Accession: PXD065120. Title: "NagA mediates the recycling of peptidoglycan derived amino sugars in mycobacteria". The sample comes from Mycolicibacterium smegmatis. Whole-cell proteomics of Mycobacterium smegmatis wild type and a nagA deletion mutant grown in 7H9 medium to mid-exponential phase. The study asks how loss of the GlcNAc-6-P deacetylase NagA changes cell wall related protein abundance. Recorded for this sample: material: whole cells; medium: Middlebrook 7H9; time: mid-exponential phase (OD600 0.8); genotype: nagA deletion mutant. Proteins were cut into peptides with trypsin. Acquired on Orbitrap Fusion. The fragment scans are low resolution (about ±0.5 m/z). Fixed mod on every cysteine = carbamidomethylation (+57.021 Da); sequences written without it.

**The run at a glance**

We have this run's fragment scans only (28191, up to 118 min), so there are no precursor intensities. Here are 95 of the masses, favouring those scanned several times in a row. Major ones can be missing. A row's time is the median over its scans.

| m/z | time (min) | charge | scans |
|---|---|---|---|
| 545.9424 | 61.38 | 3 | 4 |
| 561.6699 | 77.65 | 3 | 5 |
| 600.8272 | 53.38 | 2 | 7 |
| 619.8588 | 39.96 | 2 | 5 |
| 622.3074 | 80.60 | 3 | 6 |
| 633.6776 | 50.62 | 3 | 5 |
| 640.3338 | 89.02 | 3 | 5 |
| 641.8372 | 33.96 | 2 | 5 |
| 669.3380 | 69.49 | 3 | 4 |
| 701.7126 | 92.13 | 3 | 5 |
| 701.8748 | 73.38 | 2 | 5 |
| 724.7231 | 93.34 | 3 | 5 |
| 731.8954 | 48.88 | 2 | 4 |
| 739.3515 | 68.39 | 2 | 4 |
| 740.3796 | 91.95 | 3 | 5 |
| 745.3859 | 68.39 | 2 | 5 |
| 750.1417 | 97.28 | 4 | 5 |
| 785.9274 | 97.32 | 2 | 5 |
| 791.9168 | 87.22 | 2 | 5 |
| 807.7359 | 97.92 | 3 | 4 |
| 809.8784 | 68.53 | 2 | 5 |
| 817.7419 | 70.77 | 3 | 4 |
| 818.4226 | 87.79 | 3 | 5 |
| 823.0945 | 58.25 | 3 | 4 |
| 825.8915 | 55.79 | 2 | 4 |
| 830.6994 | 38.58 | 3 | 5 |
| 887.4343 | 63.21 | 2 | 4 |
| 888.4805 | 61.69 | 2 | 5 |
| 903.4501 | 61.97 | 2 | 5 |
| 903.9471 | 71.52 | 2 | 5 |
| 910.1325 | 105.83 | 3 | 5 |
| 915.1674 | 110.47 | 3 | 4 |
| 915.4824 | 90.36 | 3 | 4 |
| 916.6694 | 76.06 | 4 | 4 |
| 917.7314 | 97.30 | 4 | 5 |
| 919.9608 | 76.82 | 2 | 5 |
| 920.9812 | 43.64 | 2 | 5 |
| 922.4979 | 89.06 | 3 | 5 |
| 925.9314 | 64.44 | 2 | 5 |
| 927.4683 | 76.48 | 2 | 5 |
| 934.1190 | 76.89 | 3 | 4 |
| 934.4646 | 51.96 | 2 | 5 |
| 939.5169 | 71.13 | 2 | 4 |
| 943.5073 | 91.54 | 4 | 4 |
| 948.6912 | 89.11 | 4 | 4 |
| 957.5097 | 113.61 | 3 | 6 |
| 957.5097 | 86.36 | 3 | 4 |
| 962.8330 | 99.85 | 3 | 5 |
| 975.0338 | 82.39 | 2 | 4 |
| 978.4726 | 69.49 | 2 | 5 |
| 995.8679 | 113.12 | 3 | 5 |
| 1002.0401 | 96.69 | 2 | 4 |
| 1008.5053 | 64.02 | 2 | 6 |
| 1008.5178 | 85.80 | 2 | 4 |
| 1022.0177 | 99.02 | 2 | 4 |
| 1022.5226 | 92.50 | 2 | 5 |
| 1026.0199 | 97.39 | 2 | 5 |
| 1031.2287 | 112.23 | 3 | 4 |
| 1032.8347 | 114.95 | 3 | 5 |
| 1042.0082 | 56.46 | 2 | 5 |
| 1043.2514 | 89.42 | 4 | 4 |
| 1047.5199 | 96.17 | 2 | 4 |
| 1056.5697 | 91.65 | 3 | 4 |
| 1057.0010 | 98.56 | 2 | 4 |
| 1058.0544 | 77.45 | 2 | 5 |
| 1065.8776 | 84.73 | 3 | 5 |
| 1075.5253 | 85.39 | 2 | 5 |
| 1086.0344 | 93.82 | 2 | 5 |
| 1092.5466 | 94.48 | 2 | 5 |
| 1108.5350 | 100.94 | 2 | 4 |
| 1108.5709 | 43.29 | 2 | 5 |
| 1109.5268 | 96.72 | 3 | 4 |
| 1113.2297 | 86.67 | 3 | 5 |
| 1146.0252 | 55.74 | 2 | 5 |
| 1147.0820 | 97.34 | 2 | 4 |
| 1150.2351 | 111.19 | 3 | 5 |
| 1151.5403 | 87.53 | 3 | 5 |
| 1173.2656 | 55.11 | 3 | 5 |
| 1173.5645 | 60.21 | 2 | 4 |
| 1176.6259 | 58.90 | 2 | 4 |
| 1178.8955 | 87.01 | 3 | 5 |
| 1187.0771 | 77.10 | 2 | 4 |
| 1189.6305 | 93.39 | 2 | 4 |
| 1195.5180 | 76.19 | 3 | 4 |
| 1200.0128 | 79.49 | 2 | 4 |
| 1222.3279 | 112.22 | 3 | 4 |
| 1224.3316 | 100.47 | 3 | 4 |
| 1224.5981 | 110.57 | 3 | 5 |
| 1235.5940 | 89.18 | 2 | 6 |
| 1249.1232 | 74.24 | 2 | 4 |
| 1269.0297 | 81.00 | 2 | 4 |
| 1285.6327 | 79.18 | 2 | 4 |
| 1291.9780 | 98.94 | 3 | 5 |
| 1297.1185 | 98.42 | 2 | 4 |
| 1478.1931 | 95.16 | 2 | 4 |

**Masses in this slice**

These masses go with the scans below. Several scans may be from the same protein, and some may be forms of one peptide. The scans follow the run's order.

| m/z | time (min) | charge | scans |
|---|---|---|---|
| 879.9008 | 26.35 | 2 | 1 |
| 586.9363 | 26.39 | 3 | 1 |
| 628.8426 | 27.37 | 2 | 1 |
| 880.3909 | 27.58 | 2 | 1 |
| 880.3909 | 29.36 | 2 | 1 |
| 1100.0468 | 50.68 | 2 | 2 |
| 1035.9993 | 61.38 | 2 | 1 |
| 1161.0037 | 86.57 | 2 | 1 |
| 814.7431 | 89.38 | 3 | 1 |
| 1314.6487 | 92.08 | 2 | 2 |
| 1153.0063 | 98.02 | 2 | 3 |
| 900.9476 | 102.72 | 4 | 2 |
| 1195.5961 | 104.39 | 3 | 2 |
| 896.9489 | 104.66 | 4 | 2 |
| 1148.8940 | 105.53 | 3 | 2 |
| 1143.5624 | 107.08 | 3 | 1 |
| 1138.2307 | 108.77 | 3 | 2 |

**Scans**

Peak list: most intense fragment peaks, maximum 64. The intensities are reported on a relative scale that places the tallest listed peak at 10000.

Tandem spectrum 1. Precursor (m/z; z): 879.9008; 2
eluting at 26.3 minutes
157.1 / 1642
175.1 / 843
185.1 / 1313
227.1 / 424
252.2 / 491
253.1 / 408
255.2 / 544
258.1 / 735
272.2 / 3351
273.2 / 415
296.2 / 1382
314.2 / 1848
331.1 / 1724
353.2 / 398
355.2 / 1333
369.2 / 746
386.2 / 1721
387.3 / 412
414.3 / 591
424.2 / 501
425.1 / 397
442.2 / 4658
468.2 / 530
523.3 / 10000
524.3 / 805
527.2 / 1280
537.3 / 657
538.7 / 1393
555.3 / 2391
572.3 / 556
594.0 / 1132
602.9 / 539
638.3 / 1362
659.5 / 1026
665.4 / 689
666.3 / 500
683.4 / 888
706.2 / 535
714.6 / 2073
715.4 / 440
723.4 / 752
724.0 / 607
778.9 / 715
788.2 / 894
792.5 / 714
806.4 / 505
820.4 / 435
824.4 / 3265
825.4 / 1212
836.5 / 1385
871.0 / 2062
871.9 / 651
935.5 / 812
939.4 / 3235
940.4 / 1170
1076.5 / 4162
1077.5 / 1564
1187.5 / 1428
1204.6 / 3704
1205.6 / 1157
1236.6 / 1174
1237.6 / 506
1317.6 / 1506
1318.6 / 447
What each peak is: 157.1 a2 or y1-H2O | 175.1 y1 | 185.1 b2 | 255.2 y2-NH3 | 272.2 y2 | 296.2 b3-H2O | 314.2 b3 | 369.2 y3-NH3 | 386.2 y3 | 387.3 y3 13C | 414.3 a4 | 424.2 b4-H2O | 442.2 b4 | 523.3 y4 | 524.3 y4 13C | 527.2 a5 | 537.3 b5-H2O | 538.7 y8++ | 555.3 b5 | 602.9 y9++ | 638.3 y5 | 659.5 y10++ | 665.4 b6-H2O | 683.4 b6 | 714.6 y11-H2O++ | 723.4 y11++ | 778.9 y12-H2O++ | 788.2 y12++ | 806.4 y6-H2O | 820.4 b7 | 824.4 y6 | 825.4 y6 13C | 836.5 y13++ | 871.0 p-H2O++ | 935.5 b8 | 939.4 y7 | 940.4 y7 13C | 1076.5 y8 | 1077.5 y8 13C | 1187.5 y9-NH3 | 1204.6 y9 | 1205.6 y9 13C | 1236.6 b10 | 1237.6 b10 13C | 1317.6 y10 | 1318.6 y10 13C
Matches:
- SPEQIQHDWDHNPR: secure
From: Isocitrate lyase (icl, I7G4E1)

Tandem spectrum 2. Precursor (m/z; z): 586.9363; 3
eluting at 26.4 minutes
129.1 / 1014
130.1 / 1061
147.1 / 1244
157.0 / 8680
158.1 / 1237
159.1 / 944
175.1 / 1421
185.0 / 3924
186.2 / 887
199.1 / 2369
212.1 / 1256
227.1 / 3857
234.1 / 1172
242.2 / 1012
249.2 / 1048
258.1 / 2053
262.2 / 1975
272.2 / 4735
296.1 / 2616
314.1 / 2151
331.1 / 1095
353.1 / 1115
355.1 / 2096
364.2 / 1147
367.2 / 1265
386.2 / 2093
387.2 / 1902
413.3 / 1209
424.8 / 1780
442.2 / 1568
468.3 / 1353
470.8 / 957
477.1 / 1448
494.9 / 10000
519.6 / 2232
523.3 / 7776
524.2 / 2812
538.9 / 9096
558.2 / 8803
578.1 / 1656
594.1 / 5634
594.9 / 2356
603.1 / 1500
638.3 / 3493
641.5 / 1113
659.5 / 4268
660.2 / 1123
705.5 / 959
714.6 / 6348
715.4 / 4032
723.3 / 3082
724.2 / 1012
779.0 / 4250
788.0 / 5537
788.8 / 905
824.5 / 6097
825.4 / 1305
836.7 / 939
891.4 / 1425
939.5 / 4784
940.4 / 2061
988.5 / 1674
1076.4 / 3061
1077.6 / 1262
The same neutral mass as scan 1, in a different charge state and at about the same time. Recurring here: scan 1's y6, y7, y8, y8++, y9++, y10++, y11++ and y12++.
What each peak is: 157.0 a2 | 159.1 immonium W | 175.1 y1 | 185.0 b2 | 262.2 y4++ | 272.2 y2 | 296.1 b3-H2O | 314.1 b3 | 386.2 y3 | 442.2 b4 | 468.3 b8++ | 523.3 y4 | 524.2 y4 13C | 538.9 y8++ | 558.2 y13+++ | 603.1 y9++ | 638.3 y5 | 659.5 y10++ | 723.3 y11++ | 788.0 y12++ | 824.5 y6 | 825.4 y6 13C | 939.5 y7 | 940.4 y7 13C | 1076.4 y8 | 1077.6 y8 13C
Matches:
- SPEQIQHDWDHNPR: secure
From: Isocitrate lyase (icl, I7G4E1)

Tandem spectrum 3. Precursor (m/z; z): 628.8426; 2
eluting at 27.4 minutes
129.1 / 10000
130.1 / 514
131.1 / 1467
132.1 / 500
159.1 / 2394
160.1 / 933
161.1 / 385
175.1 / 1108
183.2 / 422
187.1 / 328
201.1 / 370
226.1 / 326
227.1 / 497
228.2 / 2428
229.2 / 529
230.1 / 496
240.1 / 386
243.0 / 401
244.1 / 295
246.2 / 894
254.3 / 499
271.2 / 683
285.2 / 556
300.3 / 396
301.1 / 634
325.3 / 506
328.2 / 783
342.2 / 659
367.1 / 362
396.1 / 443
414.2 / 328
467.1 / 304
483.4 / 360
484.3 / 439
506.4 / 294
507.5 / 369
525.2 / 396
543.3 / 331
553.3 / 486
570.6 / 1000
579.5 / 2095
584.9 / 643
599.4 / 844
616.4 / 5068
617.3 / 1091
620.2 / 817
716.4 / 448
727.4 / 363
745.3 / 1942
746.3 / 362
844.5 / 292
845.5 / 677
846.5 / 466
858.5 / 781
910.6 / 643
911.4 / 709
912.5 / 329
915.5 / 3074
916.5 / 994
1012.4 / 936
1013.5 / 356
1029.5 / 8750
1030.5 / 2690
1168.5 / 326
What each peak is: 175.1 y1 | 228.2 b2 | 246.2 y2 | 325.3 b3-NH3 | 484.3 a5 | 579.5 y10++ | 599.4 y5-NH3 | 616.4 y5 | 617.3 y5 13C | 727.4 y6-H2O | 745.3 y6 | 746.3 y6 13C | 858.5 y7 | 915.5 y8 | 916.5 y8 13C | 1012.4 y9-NH3 | 1013.5 y9-NH3 13C | 1029.5 y9 | 1030.5 y9 13C
Matches:
- VKNGLEPCIAR: secure
From: Isocitrate lyase (icl, I7G4E1)

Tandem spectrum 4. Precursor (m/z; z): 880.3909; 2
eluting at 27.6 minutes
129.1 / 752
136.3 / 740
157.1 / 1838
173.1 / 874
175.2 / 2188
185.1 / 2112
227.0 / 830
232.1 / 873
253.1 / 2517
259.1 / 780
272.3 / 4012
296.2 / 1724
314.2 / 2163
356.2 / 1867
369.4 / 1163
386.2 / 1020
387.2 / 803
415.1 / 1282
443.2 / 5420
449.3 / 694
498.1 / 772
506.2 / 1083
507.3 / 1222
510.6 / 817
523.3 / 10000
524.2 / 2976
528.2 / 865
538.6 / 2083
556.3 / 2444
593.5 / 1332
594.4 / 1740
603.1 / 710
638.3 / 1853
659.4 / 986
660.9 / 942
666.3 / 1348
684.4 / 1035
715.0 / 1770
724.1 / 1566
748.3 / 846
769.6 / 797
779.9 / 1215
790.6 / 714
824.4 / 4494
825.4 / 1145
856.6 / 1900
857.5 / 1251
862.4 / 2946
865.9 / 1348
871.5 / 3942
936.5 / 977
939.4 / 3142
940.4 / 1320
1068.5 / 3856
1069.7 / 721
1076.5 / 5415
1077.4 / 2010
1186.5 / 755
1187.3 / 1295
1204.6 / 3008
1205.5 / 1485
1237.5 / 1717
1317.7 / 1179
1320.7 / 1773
Compared with scan 2, the neutral mass is about 0.98 Da heavier. Shared peaks include that scan's y3, y4, y5, y6, y7, y8, y9++ and y10++.
What each peak is: 157.1 a2 or y1-H2O | 175.2 y1 | 185.1 b2 | 272.3 y2 | 296.2 b3-H2O | 314.2 b3 | 386.2 y3 | 443.2 b4 | 506.2 y4-NH3 | 523.3 y4 | 524.2 y4 13C | 556.3 b5 | 603.1 y9++ | 638.3 y5 | 659.4 y10++ | 666.3 b6-H2O | 684.4 b6 | 715.0 y11-H2O++ | 724.1 y11++ | 824.4 y6 | 825.4 y6 13C | 871.5 p-H2O++ | 936.5 b8 | 939.4 y7 | 940.4 y7 13C | 1076.5 y8 | 1077.4 y8 13C | 1186.5 y9-H2O | 1204.6 y9 | 1205.5 y9 13C | 1237.5 b10 | 1317.7 y10
Matches:
- SPEQ[Deamidated]IQHDWDHNPR: secure
From: Isocitrate lyase (icl, I7G4E1)

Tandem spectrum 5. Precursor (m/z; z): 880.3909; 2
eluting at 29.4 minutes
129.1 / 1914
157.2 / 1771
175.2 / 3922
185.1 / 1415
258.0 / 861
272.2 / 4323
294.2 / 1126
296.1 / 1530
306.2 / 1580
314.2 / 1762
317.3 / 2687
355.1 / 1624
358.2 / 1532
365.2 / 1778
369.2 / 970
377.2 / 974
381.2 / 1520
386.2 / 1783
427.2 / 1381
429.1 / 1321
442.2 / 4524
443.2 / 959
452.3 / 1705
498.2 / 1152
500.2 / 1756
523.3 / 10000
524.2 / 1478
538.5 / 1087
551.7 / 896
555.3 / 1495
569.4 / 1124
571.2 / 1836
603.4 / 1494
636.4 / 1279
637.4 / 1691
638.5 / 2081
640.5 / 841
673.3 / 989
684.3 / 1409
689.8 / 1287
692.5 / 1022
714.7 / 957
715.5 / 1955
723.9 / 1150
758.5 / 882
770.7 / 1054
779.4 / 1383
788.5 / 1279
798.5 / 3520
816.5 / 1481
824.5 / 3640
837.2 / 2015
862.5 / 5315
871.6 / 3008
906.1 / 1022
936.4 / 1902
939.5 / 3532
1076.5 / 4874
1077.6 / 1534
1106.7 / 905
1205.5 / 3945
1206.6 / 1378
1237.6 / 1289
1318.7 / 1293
Same precursor as scan 4, but 2 min later. A modification may sit on another residue here, which would move the fragments between the two sites. Recurring here: scan 4's y2, y3, y4, y6, y7, y8, y9++ and y11++.
What each peak is: 157.2 a2 or y1-H2O | 175.2 y1 | 185.1 b2 | 272.2 y2 | 296.1 b3-H2O | 314.2 b3 | 369.2 y3-NH3 | 386.2 y3 | 442.2 b4 | 443.2 b4 13C | 523.3 y4 | 524.2 y4 13C | 555.3 b5 | 603.4 y9++ | 684.3 b6 | 723.9 y11++ | 788.5 y12++ | 824.5 y6 | 837.2 y13++ | 871.6 p-H2O++ | 936.4 b8 | 939.5 y7 | 1076.5 y8 | 1077.6 y8 13C | 1205.5 y9 | 1206.6 y9 13C | 1237.6 b10 | 1318.7 y10
Matches:
- SPEQIQ[Deamidated]HDWDHNPR: secure
From: Isocitrate lyase (icl, I7G4E1)

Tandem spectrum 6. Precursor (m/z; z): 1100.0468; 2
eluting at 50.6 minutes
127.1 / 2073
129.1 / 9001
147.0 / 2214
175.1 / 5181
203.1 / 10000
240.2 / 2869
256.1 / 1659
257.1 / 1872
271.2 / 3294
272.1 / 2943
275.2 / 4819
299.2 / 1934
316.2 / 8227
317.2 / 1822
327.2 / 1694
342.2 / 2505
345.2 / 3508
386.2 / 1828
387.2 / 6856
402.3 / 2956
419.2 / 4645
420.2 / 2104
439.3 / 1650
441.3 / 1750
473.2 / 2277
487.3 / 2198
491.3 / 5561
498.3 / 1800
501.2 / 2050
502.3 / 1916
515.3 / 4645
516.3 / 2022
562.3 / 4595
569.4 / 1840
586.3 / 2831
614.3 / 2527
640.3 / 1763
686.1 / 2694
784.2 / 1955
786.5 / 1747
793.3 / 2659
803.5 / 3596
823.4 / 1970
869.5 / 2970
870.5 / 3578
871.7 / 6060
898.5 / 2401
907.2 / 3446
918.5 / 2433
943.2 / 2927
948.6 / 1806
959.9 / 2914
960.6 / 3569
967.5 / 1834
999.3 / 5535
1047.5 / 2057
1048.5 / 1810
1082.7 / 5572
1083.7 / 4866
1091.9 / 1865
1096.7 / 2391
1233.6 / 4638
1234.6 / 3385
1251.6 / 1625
What each peak is: 129.1 y1-H2O | 147.0 y1 | 175.1 a2 | 203.1 b2 | 257.1 y2-H2O | 275.2 y2 | 316.2 b3 | 386.2 y3-H2O | 387.2 b4 | 473.2 y4-H2O | 487.3 a6 | 491.3 y4 | 498.3 b6-NH3 | 515.3 b6 | 516.3 b6 13C | 562.3 y5 | 586.3 a7 | 614.3 b7 | 686.1 y11++ | 786.5 y7-NH3 | 793.3 y14++ | 803.5 y7 | 871.7 y16++ | 907.2 y17++ | 918.5 y8 | 999.3 y19++ | 1047.5 y9 | 1233.6 y10 | 1234.6 y10 13C
Matches:
- AMIAAGVAGSHWEDQLASEKK: secure
From: Isocitrate lyase (icl, I7G4E1)

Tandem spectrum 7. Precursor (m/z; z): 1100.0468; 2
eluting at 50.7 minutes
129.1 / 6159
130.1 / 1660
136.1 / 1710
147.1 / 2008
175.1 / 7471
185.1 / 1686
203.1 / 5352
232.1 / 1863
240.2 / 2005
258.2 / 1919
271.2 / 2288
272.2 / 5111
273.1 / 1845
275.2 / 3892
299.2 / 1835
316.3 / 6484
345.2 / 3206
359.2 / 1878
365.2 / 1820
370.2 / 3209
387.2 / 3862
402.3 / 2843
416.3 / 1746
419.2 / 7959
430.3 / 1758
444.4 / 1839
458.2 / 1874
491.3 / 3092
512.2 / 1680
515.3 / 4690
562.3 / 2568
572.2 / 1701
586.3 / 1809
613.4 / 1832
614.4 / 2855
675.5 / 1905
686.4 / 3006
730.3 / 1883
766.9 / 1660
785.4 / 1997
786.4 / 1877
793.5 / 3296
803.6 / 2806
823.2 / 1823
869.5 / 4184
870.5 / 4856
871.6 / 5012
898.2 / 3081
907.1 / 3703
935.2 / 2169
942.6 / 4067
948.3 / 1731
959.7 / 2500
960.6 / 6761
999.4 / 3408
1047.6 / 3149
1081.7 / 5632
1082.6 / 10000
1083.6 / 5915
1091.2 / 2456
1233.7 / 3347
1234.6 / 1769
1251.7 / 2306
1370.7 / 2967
Same precursor as scan 6 and at about the same time. Shared peaks include scan 6's y4, y5, y7, y9, y10, y14++, y16++ and y17++.
What each peak is: 129.1 y1-H2O | 147.1 y1 | 175.1 a2 | 185.1 b2-H2O | 203.1 b2 | 258.2 y2-NH3 | 275.2 y2 | 316.3 b3 | 359.2 a4 | 387.2 b4 | 430.3 a5 | 458.2 b5 | 491.3 y4 | 515.3 b6 | 562.3 y5 | 586.3 a7 | 614.4 b7 | 675.5 y6 | 793.5 y14++ | 803.6 y7 | 871.6 y16++ | 907.1 y17++ | 942.6 y18++ | 1047.6 y9 | 1091.2 p-H2O++ | 1233.7 y10 | 1234.6 y10 13C | 1370.7 y11
Matches:
- AMIAAGVAGSHWEDQLASEKK: secure
From: Isocitrate lyase (icl, I7G4E1)

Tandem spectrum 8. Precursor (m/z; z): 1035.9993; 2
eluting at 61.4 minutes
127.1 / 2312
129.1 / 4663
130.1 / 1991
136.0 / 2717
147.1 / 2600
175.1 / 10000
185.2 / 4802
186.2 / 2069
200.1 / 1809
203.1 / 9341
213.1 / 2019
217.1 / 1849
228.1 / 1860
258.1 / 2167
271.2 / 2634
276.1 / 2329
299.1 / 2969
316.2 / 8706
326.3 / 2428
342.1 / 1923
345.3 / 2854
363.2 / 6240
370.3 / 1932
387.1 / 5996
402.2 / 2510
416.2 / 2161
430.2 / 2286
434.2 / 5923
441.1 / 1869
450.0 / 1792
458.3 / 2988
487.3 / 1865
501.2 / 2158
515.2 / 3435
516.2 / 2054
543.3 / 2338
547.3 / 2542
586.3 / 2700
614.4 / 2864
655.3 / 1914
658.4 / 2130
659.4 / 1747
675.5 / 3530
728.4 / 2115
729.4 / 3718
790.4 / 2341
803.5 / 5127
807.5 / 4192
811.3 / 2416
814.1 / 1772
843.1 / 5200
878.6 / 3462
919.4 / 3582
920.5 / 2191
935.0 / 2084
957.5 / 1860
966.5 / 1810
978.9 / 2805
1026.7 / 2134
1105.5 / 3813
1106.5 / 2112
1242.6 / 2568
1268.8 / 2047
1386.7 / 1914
Compared with scan 6, this peptide measures about 128.10 Da lighter. Shared peaks include scan 6's b2, b3, b4, b6, b7 and y1. Shifted by that mass: that scan's y4 to 363.2 (y3 here), y5 to 434.2 (y4 here), y7 to 675.5 (y6 here), y8 to 790.4 (y7 here), y9 to 919.4 (y8 here).
What each peak is: 129.1 y1-H2O | 147.1 y1 | 175.1 a2 | 203.1 b2 | 276.1 y2 | 316.2 b3 | 363.2 y3 | 387.1 b4 | 416.2 y4-H2O | 430.2 a5 | 434.2 y4 | 458.3 b5 | 487.3 a6 | 515.2 b6 | 547.3 y5 | 586.3 a7 | 614.4 b7 | 658.4 y6-NH3 | 675.5 y6 | 729.4 y13++ | 790.4 y7 | 807.5 y15++ | 843.1 y16++ | 878.6 y17++ | 919.4 y8 | 920.5 y8 13C | 935.0 y18++ | 966.5 b11 | 1105.5 y9 | 1106.5 y9 13C | 1242.6 y10 | 1386.7 y12
Matches:
- AMIAAGVAGSHWEDQLASEK: secure
From: Isocitrate lyase (icl, I7G4E1)

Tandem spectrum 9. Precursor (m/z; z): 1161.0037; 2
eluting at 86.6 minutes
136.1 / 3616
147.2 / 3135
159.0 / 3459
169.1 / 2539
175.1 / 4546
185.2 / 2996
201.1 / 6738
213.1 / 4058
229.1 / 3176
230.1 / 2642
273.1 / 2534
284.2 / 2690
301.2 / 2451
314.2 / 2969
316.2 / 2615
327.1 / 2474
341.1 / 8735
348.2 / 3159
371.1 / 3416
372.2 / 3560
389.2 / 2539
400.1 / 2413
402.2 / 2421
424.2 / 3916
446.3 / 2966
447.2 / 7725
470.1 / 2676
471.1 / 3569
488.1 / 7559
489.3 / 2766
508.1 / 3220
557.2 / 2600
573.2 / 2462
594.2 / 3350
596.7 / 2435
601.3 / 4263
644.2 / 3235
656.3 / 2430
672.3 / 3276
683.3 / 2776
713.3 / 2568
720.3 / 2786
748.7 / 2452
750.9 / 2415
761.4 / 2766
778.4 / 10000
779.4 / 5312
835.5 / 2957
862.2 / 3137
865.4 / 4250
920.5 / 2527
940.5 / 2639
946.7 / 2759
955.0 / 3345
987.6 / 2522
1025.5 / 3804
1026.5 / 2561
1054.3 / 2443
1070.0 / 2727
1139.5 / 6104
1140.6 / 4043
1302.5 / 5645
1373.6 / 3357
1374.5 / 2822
What each peak is: 136.1 immonium Y | 147.2 y1 | 159.0 immonium W | 201.1 b2 | 316.2 y2-NH3 | 348.2 b3 | 447.2 y3 | 594.2 y4 | 761.4 y6-NH3 | 778.4 y6 | 779.4 y6 13C | 835.5 b7 | 865.4 y7 | 920.5 a8 | 987.6 y16++ | 1025.5 y8 | 1026.5 y8 13C | 1139.5 y9 | 1140.6 y9 13C | 1302.5 y10 | 1373.6 y11 | 1374.5 y11 13C
Matches:
- AEFPDQM[Oxidation]LAYNCSPSFNWK: secure
From: Isocitrate lyase (icl, I7G4E1)

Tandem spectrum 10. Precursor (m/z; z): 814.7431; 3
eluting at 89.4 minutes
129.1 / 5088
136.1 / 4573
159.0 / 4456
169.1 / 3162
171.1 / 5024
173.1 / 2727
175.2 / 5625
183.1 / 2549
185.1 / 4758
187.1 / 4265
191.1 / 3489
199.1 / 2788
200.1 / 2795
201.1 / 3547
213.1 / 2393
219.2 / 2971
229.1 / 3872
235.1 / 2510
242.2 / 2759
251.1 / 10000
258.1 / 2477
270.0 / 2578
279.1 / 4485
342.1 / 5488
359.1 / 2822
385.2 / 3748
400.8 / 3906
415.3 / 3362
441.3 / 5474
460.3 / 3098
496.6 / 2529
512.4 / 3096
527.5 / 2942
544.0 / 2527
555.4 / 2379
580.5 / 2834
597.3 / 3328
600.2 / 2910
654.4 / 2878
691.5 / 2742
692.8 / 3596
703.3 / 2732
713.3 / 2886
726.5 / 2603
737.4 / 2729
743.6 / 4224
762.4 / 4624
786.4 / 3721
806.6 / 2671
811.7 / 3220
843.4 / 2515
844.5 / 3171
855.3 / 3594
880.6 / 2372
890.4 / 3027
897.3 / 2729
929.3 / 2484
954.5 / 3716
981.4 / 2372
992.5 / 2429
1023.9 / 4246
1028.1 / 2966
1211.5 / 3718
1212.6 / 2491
What each peak is: 136.1 immonium Y | 175.2 y1 | 251.1 a2 | 279.1 b2 | 359.1 y3 | 460.3 y4 | 527.5 y9++ | 597.3 y5 | 703.3 b6-H2O | 726.5 y6 | 762.4 y14++ | 811.7 y15++ | 855.3 y7 | 954.5 y8 | 1211.5 y11 | 1212.6 y11 13C
Matches:
- DYTPEDVVALQGTVVEEHTLAR: secure
From: Isocitrate lyase (icl, I7G4E1)

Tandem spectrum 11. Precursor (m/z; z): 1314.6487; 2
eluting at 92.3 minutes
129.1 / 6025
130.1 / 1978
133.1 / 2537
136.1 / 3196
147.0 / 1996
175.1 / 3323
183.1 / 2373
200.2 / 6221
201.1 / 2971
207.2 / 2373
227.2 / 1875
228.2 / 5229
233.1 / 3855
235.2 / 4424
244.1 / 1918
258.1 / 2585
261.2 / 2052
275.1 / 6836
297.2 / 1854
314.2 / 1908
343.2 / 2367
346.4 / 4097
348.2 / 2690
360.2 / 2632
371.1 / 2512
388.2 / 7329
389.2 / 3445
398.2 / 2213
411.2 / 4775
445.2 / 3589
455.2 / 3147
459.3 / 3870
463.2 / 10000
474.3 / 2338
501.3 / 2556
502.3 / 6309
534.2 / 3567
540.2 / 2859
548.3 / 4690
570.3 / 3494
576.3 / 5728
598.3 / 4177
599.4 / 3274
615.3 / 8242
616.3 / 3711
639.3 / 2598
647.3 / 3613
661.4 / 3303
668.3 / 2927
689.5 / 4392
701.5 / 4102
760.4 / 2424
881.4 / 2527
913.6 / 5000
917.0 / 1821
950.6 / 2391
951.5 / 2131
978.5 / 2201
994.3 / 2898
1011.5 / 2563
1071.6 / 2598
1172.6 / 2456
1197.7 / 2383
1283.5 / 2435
What each peak is: 129.1 y1-H2O | 136.1 immonium Y | 147.0 y1 | 207.2 a2 | 235.2 b2 | 275.1 y2 | 346.4 y3 | 459.3 y4 | 548.3 b5-H2O | 701.5 y6 | 881.4 b8 | 913.6 y8 | 994.3 b9 | 1071.6 y10 | 1172.6 y11 | 1197.7 y21++
Matches:
- AYAPYSDLIWM[Oxidation]ETGTPDLELAKK: secure
From: Isocitrate lyase (icl, I7G4E1)

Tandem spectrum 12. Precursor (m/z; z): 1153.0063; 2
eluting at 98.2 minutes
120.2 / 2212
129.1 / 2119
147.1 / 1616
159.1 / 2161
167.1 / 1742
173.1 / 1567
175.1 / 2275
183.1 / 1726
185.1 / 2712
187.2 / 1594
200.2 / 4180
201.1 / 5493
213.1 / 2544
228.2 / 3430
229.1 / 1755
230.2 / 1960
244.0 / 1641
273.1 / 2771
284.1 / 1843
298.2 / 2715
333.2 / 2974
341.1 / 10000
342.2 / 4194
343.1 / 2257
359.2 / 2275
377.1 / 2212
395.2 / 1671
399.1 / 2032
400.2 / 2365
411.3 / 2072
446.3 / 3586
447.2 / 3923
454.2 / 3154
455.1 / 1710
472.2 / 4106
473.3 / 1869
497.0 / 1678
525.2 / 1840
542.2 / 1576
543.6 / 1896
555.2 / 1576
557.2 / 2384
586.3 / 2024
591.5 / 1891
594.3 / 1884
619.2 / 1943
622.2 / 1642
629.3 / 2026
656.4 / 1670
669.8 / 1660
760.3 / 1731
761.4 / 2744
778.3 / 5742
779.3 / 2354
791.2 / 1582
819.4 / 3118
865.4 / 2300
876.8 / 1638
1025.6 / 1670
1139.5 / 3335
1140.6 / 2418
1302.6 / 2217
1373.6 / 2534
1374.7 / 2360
Relative to scan 9, the neutral mass is about 15.99 Da lighter. The peaks in common include that scan's y3, y4, y6, y7, y8, y9, y10 and y11. Shifted by that mass: scan 9's b7 to 819.4.
What each peak is: 120.2 immonium F | 129.1 y1-H2O | 147.1 y1 | 159.1 immonium W | 173.1 a2 | 183.1 b2-H2O | 201.1 b2 | 333.2 y2 | 447.2 y3 | 542.2 b5-H2O | 594.3 y4 | 761.4 y6-NH3 | 778.3 y6 | 779.3 y6 13C | 819.4 b7 | 865.4 y7 | 1025.6 y8 | 1139.5 y9 | 1140.6 y9 13C | 1302.6 y10 | 1373.6 y11 | 1374.7 y11 13C
Matches:
- AEFPDQMLAYNCSPSFNWK: secure
From: Isocitrate lyase (icl, I7G4E1)

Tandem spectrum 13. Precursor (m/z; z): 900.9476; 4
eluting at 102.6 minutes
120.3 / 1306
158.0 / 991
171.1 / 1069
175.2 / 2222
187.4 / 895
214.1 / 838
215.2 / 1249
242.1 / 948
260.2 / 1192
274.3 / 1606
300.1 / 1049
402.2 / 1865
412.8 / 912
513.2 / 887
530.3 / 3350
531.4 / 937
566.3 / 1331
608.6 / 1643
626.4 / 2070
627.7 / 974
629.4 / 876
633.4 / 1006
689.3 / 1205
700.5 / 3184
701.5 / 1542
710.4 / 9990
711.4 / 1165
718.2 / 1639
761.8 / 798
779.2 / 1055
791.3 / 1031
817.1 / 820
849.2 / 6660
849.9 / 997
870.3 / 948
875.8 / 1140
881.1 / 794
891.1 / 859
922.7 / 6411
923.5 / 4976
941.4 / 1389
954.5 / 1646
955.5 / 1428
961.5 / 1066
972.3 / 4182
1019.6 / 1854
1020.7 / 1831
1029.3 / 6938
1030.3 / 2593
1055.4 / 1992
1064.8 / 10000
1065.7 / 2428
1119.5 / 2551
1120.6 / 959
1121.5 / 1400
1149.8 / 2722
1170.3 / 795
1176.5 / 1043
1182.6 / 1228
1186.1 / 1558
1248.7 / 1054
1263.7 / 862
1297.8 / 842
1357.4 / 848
What each peak is: 175.2 y1 | 214.1 b2 | 274.3 y2 | 402.2 y3 | 530.3 y4 | 531.4 y4 13C | 626.4 b6 | 629.4 y5 | 700.5 y6 | 701.5 y6 13C | 710.4 b18+++ | 718.2 b12++ | 849.2 b14++ | 881.1 b24+++ | 922.7 b15++ | 941.4 b8 | 961.5 y8 | 972.3 b16++ | 1029.3 b17++ | 1064.8 b18++ | 1119.5 y10 | 1120.6 y10 13C | 1149.8 b20++ | 1182.6 b10
Matches:
- RGAEVLWEQLHDM[Oxidation]DFVNALGALTGNM[Oxidation]AVQQVR: secure
From: Isocitrate lyase (icl, I7G4E1)

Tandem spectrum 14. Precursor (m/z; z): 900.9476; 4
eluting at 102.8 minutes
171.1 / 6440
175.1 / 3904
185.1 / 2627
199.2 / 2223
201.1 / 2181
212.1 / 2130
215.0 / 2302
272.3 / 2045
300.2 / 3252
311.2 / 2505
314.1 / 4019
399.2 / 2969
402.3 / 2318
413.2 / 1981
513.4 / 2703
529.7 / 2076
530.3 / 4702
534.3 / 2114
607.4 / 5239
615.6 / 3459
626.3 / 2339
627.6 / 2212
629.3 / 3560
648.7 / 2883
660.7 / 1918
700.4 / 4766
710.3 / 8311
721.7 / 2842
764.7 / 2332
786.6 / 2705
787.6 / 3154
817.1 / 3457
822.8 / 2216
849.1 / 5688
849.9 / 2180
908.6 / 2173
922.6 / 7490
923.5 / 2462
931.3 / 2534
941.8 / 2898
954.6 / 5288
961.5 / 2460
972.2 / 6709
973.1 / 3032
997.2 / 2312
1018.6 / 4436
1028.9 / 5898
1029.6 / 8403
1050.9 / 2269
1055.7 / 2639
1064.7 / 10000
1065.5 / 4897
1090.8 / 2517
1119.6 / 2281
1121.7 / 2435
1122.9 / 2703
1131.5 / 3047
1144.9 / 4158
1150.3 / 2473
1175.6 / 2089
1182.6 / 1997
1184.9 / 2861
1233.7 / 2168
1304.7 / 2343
Same precursor as scan 13 and at about the same time. Shared peaks include that scan's b18+++, y1, y3, y4, y5, y6, y8 and y10.
What each peak is: 175.1 y1 | 402.3 y3 | 513.4 b5 | 530.3 y4 | 626.3 b6 | 629.3 y5 | 660.7 b11++ | 700.4 y6 | 710.3 b18+++ | 849.1 b14++ | 922.6 b15++ | 961.5 y8 | 972.2 b16++ | 1018.6 y9 | 1028.9 b17++ | 1055.7 b18-H2O++ | 1064.7 b18++ | 1119.6 y10 | 1182.6 b10 | 1184.9 b21++
Matches:
- RGAEVLWEQLHDM[Oxidation]DFVNALGALTGNM[Oxidation]AVQQVR: secure
From: Isocitrate lyase (icl, I7G4E1)

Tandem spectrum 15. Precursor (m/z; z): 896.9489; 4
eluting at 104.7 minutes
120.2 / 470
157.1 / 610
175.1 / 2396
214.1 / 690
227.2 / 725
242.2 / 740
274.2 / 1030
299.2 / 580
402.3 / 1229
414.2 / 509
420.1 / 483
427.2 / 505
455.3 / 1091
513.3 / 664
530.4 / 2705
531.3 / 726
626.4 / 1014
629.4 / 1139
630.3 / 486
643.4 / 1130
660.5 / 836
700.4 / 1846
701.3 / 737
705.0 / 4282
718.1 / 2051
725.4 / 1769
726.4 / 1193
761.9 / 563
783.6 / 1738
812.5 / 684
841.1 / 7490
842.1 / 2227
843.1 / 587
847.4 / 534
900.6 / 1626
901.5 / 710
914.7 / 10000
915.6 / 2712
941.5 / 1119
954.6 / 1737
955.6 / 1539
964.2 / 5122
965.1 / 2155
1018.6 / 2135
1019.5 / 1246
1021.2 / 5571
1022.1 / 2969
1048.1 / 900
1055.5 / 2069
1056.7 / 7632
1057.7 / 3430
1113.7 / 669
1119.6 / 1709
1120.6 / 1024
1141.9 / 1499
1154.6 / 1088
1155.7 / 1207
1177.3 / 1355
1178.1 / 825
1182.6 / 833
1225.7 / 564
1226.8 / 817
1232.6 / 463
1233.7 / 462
Compared with scan 13, the neutral mass is about 15.99 Da lighter. Recurring here: that scan's b12++, y1, y2, y3, y4, y5, y6 and y10. Moved by the same mass, divided by the ion's charge: that scan's b14++ to 841.1, b15++ to 914.7, b16++ to 964.2, b17++ to 1021.2, b18++ to 1056.7.
What each peak is: 120.2 immonium F | 157.1 y1-H2O | 175.1 y1 | 214.1 b2 | 274.2 y2 | 402.3 y3 | 414.2 b4 | 530.4 y4 | 531.3 y4 13C | 626.4 b6 | 629.4 y5 | 630.3 y5 13C | 660.5 b11++ | 700.4 y6 | 701.3 y6 13C | 705.0 b18+++ | 718.1 b12++ | 783.6 b13++ | 812.5 b7 | 841.1 b14++ | 847.4 y7 | 914.7 b15++ | 941.5 b8 | 964.2 b16++ | 1018.6 y9 | 1019.5 y9 13C | 1021.2 b17++ | 1056.7 b18++ | 1119.6 y10 | 1120.6 y10 13C | 1141.9 b20++ | 1154.6 a10 | 1177.3 b21++ | 1182.6 b10 | 1232.6 y11
Matches:
- RGAEVLWEQLHDMDFVNALGALTGNM[Oxidation]AVQQVR: secure
From: Isocitrate lyase (icl, I7G4E1)

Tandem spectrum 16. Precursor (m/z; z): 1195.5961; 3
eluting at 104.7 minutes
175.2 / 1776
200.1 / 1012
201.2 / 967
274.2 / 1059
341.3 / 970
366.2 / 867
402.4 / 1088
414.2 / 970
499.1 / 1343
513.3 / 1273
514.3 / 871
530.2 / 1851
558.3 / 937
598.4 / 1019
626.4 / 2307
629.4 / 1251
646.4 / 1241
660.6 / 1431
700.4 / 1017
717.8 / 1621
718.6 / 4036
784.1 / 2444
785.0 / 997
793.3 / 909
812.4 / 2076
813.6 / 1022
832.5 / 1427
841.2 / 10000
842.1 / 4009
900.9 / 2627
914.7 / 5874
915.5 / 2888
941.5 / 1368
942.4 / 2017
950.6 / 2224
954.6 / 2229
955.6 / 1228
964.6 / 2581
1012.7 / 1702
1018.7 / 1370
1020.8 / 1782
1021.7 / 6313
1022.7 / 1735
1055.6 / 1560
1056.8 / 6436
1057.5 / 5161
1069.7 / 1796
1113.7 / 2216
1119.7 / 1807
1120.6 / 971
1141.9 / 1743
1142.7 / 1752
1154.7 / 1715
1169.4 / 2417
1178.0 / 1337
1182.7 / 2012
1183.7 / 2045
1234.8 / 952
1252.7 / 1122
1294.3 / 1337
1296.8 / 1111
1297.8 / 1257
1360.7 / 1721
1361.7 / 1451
Same neutral mass as scan 15, at another charge and at about the same time. Recurring here: scan 15's y1, y2, y3, y4, y5, y6, y9 and y10.
What each peak is: 175.2 y1 | 274.2 y2 | 402.4 y3 | 414.2 b4 | 513.3 b5 | 530.2 y4 | 598.4 a6 | 626.4 b6 | 629.4 y5 | 660.6 b11++ | 700.4 y6 | 717.8 b12++ | 812.4 b7 | 813.6 b7 13C | 841.2 b14++ | 914.7 b15++ | 941.5 b8 | 1018.7 y9 | 1056.8 b18++ | 1069.7 b9 | 1119.7 y10 | 1120.6 y10 13C | 1141.9 b20++ | 1154.7 a10 | 1182.7 b10 | 1360.7 y13 | 1361.7 y13 13C
Matches:
- RGAEVLWEQLHDMDFVNALGALTGNM[Oxidation]AVQQVR: secure
From: Isocitrate lyase (icl, I7G4E1)

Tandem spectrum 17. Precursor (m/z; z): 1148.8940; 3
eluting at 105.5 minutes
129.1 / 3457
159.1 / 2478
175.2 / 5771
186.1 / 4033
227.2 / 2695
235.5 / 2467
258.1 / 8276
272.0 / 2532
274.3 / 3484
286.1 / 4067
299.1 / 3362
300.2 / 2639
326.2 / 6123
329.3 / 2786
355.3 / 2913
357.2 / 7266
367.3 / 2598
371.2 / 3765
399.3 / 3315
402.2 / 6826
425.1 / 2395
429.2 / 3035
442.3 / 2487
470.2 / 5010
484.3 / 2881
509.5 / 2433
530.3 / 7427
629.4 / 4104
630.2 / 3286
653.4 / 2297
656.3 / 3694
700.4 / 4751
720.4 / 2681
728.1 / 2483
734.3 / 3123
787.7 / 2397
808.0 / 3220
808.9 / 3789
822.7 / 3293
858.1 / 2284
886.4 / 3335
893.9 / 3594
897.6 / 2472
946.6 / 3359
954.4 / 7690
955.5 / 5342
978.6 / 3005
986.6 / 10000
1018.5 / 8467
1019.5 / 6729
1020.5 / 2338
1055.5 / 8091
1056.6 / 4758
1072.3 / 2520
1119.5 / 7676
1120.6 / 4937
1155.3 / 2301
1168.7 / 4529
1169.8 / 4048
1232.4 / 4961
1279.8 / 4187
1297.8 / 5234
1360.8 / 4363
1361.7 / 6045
Against scan 16, the neutral mass is about 140.11 Da lighter. The peaks in common include that scan's y2, y3, y4, y5, y6, y9, y10 and y13. Shifted by that mass, divided by the ion's charge: that scan's b18++ to 986.6 (b17++ here).
What each peak is: 129.1 b2 | 159.1 immonium W | 175.2 y1 | 258.1 b3 | 274.3 y2 | 357.2 b4 | 402.2 y3 | 442.3 a5 | 470.2 b5 | 530.3 y4 | 629.4 y5 | 656.3 b6 | 700.4 y6 | 893.9 b15++ | 986.6 b17++ | 1018.5 y9 | 1019.5 y9 13C | 1119.5 y10 | 1120.6 y10 13C | 1360.8 y13
Matches:
- GAEVLWEQLHDM[Oxidation]DFVNALGALTGNM[Oxidation]AVQQVR: secure
From: Isocitrate lyase (icl, I7G4E1)

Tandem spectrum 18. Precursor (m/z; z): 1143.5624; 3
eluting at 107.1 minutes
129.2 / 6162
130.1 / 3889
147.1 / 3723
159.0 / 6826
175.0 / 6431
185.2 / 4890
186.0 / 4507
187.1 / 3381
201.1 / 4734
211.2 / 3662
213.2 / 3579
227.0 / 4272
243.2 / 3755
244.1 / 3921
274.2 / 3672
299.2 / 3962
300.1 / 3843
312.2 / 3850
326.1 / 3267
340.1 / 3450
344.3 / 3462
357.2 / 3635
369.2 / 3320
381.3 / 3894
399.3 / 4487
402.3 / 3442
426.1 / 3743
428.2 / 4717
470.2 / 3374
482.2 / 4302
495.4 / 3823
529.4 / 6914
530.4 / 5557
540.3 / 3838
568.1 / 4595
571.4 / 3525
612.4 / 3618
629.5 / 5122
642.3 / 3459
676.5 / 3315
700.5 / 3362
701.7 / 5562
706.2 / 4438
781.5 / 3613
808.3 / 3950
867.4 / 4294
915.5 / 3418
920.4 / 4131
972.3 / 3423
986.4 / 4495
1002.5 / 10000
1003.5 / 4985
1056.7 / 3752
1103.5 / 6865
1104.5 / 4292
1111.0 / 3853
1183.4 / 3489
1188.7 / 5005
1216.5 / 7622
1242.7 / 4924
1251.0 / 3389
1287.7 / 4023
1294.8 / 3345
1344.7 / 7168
Relative to scan 17, the neutral mass is about 15.99 Da lighter. Shared peaks include scan 17's b4, b5, b17++, y1, y2, y3, y5 and y6. Moved by the same mass: scan 17's y9 to 1002.5, y10 to 1103.5, y13 to 1344.7.
What each peak is: 129.2 b2 | 159.0 immonium W | 175.0 y1 | 274.2 y2 | 357.2 b4 | 402.3 y3 | 470.2 b5 | 629.5 y5 | 700.5 y6 | 986.4 b17++ | 1002.5 y9 | 1003.5 y9 13C | 1103.5 y10 | 1104.5 y10 13C | 1216.5 y11 | 1242.7 b23++ | 1287.7 y12 | 1344.7 y13
Matches:
- GAEVLWEQLHDM[Oxidation]DFVNALGALTGNMAVQQVR: secure
From: Isocitrate lyase (icl, I7G4E1)

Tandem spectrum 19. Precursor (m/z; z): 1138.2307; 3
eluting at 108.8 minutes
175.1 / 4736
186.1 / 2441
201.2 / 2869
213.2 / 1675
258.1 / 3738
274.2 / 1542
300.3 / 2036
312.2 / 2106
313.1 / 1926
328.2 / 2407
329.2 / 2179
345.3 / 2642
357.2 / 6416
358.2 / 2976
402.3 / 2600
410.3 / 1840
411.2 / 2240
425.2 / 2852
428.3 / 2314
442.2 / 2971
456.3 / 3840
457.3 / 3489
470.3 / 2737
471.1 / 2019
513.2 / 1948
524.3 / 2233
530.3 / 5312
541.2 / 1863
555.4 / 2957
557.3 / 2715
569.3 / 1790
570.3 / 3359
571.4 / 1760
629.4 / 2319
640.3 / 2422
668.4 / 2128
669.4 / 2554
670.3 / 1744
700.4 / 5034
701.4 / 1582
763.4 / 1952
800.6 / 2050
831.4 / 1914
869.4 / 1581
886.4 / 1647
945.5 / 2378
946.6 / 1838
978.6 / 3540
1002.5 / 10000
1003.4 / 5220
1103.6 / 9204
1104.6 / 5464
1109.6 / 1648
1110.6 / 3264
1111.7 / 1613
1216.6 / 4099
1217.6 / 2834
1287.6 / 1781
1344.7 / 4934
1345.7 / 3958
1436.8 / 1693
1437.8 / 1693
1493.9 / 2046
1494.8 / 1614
Against scan 18, this peptide measures about 16.00 Da lighter. Recurring here: that scan's y3, y5, y6, y9, y10, y11, y12 and y13. Shifted by that mass, divided by the ion's charge: scan 18's b17++ to 978.6.
What each peak is: 175.1 y1 | 258.1 b3 | 274.2 y2 | 357.2 b4 | 402.3 y3 | 470.3 b5 | 513.2 y4-NH3 | 530.3 y4 | 629.4 y5 | 700.4 y6 | 701.4 y6 13C | 831.4 y7 | 886.4 b15++ | 945.5 y8 | 946.6 y8 13C | 978.6 b17++ | 1002.5 y9 | 1003.4 y9 13C | 1103.6 y10 | 1104.6 y10 13C | 1216.6 y11 | 1217.6 y11 13C | 1287.6 y12 | 1344.7 y13 | 1345.7 y13 13C
Matches:
- GAEVLWEQLHDMDFVNALGALTGNMAVQQVR: secure
From: Isocitrate lyase (icl, I7G4E1)

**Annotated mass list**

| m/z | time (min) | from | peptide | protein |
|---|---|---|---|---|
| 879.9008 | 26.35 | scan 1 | SPEQIQHDWDHNPR | icl |
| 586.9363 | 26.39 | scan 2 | SPEQIQHDWDHNPR | icl |
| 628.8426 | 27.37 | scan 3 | VKNGLEPCIAR | icl |
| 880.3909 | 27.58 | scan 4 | SPEQ[Deamidated]IQHDWDHNPR | icl |
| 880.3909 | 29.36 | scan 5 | SPEQIQ[Deamidated]HDWDHNPR | icl |
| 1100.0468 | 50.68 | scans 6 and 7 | AMIAAGVAGSHWEDQLASEKK | icl |
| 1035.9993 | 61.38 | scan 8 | AMIAAGVAGSHWEDQLASEK | icl |
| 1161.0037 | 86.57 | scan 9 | AEFPDQM[Oxidation]LAYNCSPSFNWK | icl |
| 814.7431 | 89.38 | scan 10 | DYTPEDVVALQGTVVEEHTLAR | icl |
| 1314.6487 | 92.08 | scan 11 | AYAPYSDLIWM[Oxidation]ETGTPDLELAKK | icl |
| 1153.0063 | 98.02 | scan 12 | AEFPDQMLAYNCSPSFNWK | icl |
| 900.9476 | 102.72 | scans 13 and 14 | RGAEVLWEQLHDM[Oxidation]DFVNALGALTGNM[Oxidation]AVQQVR | icl |
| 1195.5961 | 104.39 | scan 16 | RGAEVLWEQLHDMDFVNALGALTGNM[Oxidation]AVQQVR | icl |
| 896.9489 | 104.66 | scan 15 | RGAEVLWEQLHDMDFVNALGALTGNM[Oxidation]AVQQVR | icl |
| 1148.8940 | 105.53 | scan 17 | GAEVLWEQLHDM[Oxidation]DFVNALGALTGNM[Oxidation]AVQQVR | icl |
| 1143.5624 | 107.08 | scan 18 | GAEVLWEQLHDM[Oxidation]DFVNALGALTGNMAVQQVR | icl |
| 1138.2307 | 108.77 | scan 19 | GAEVLWEQLHDMDFVNALGALTGNMAVQQVR | icl |

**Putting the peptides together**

- Scans 1, 2, 3, 4, 5, 6, 7, 8, 9, 10, 11, 12, 13, 14, 15, 16, 17, 18 and 19: 9 peptides of Isocitrate lyase (icl, I7G4E1). These scans cover residues 9-22, 29-82, 170-190, 261-271, 274-296 and 303-321 of its 428 residues.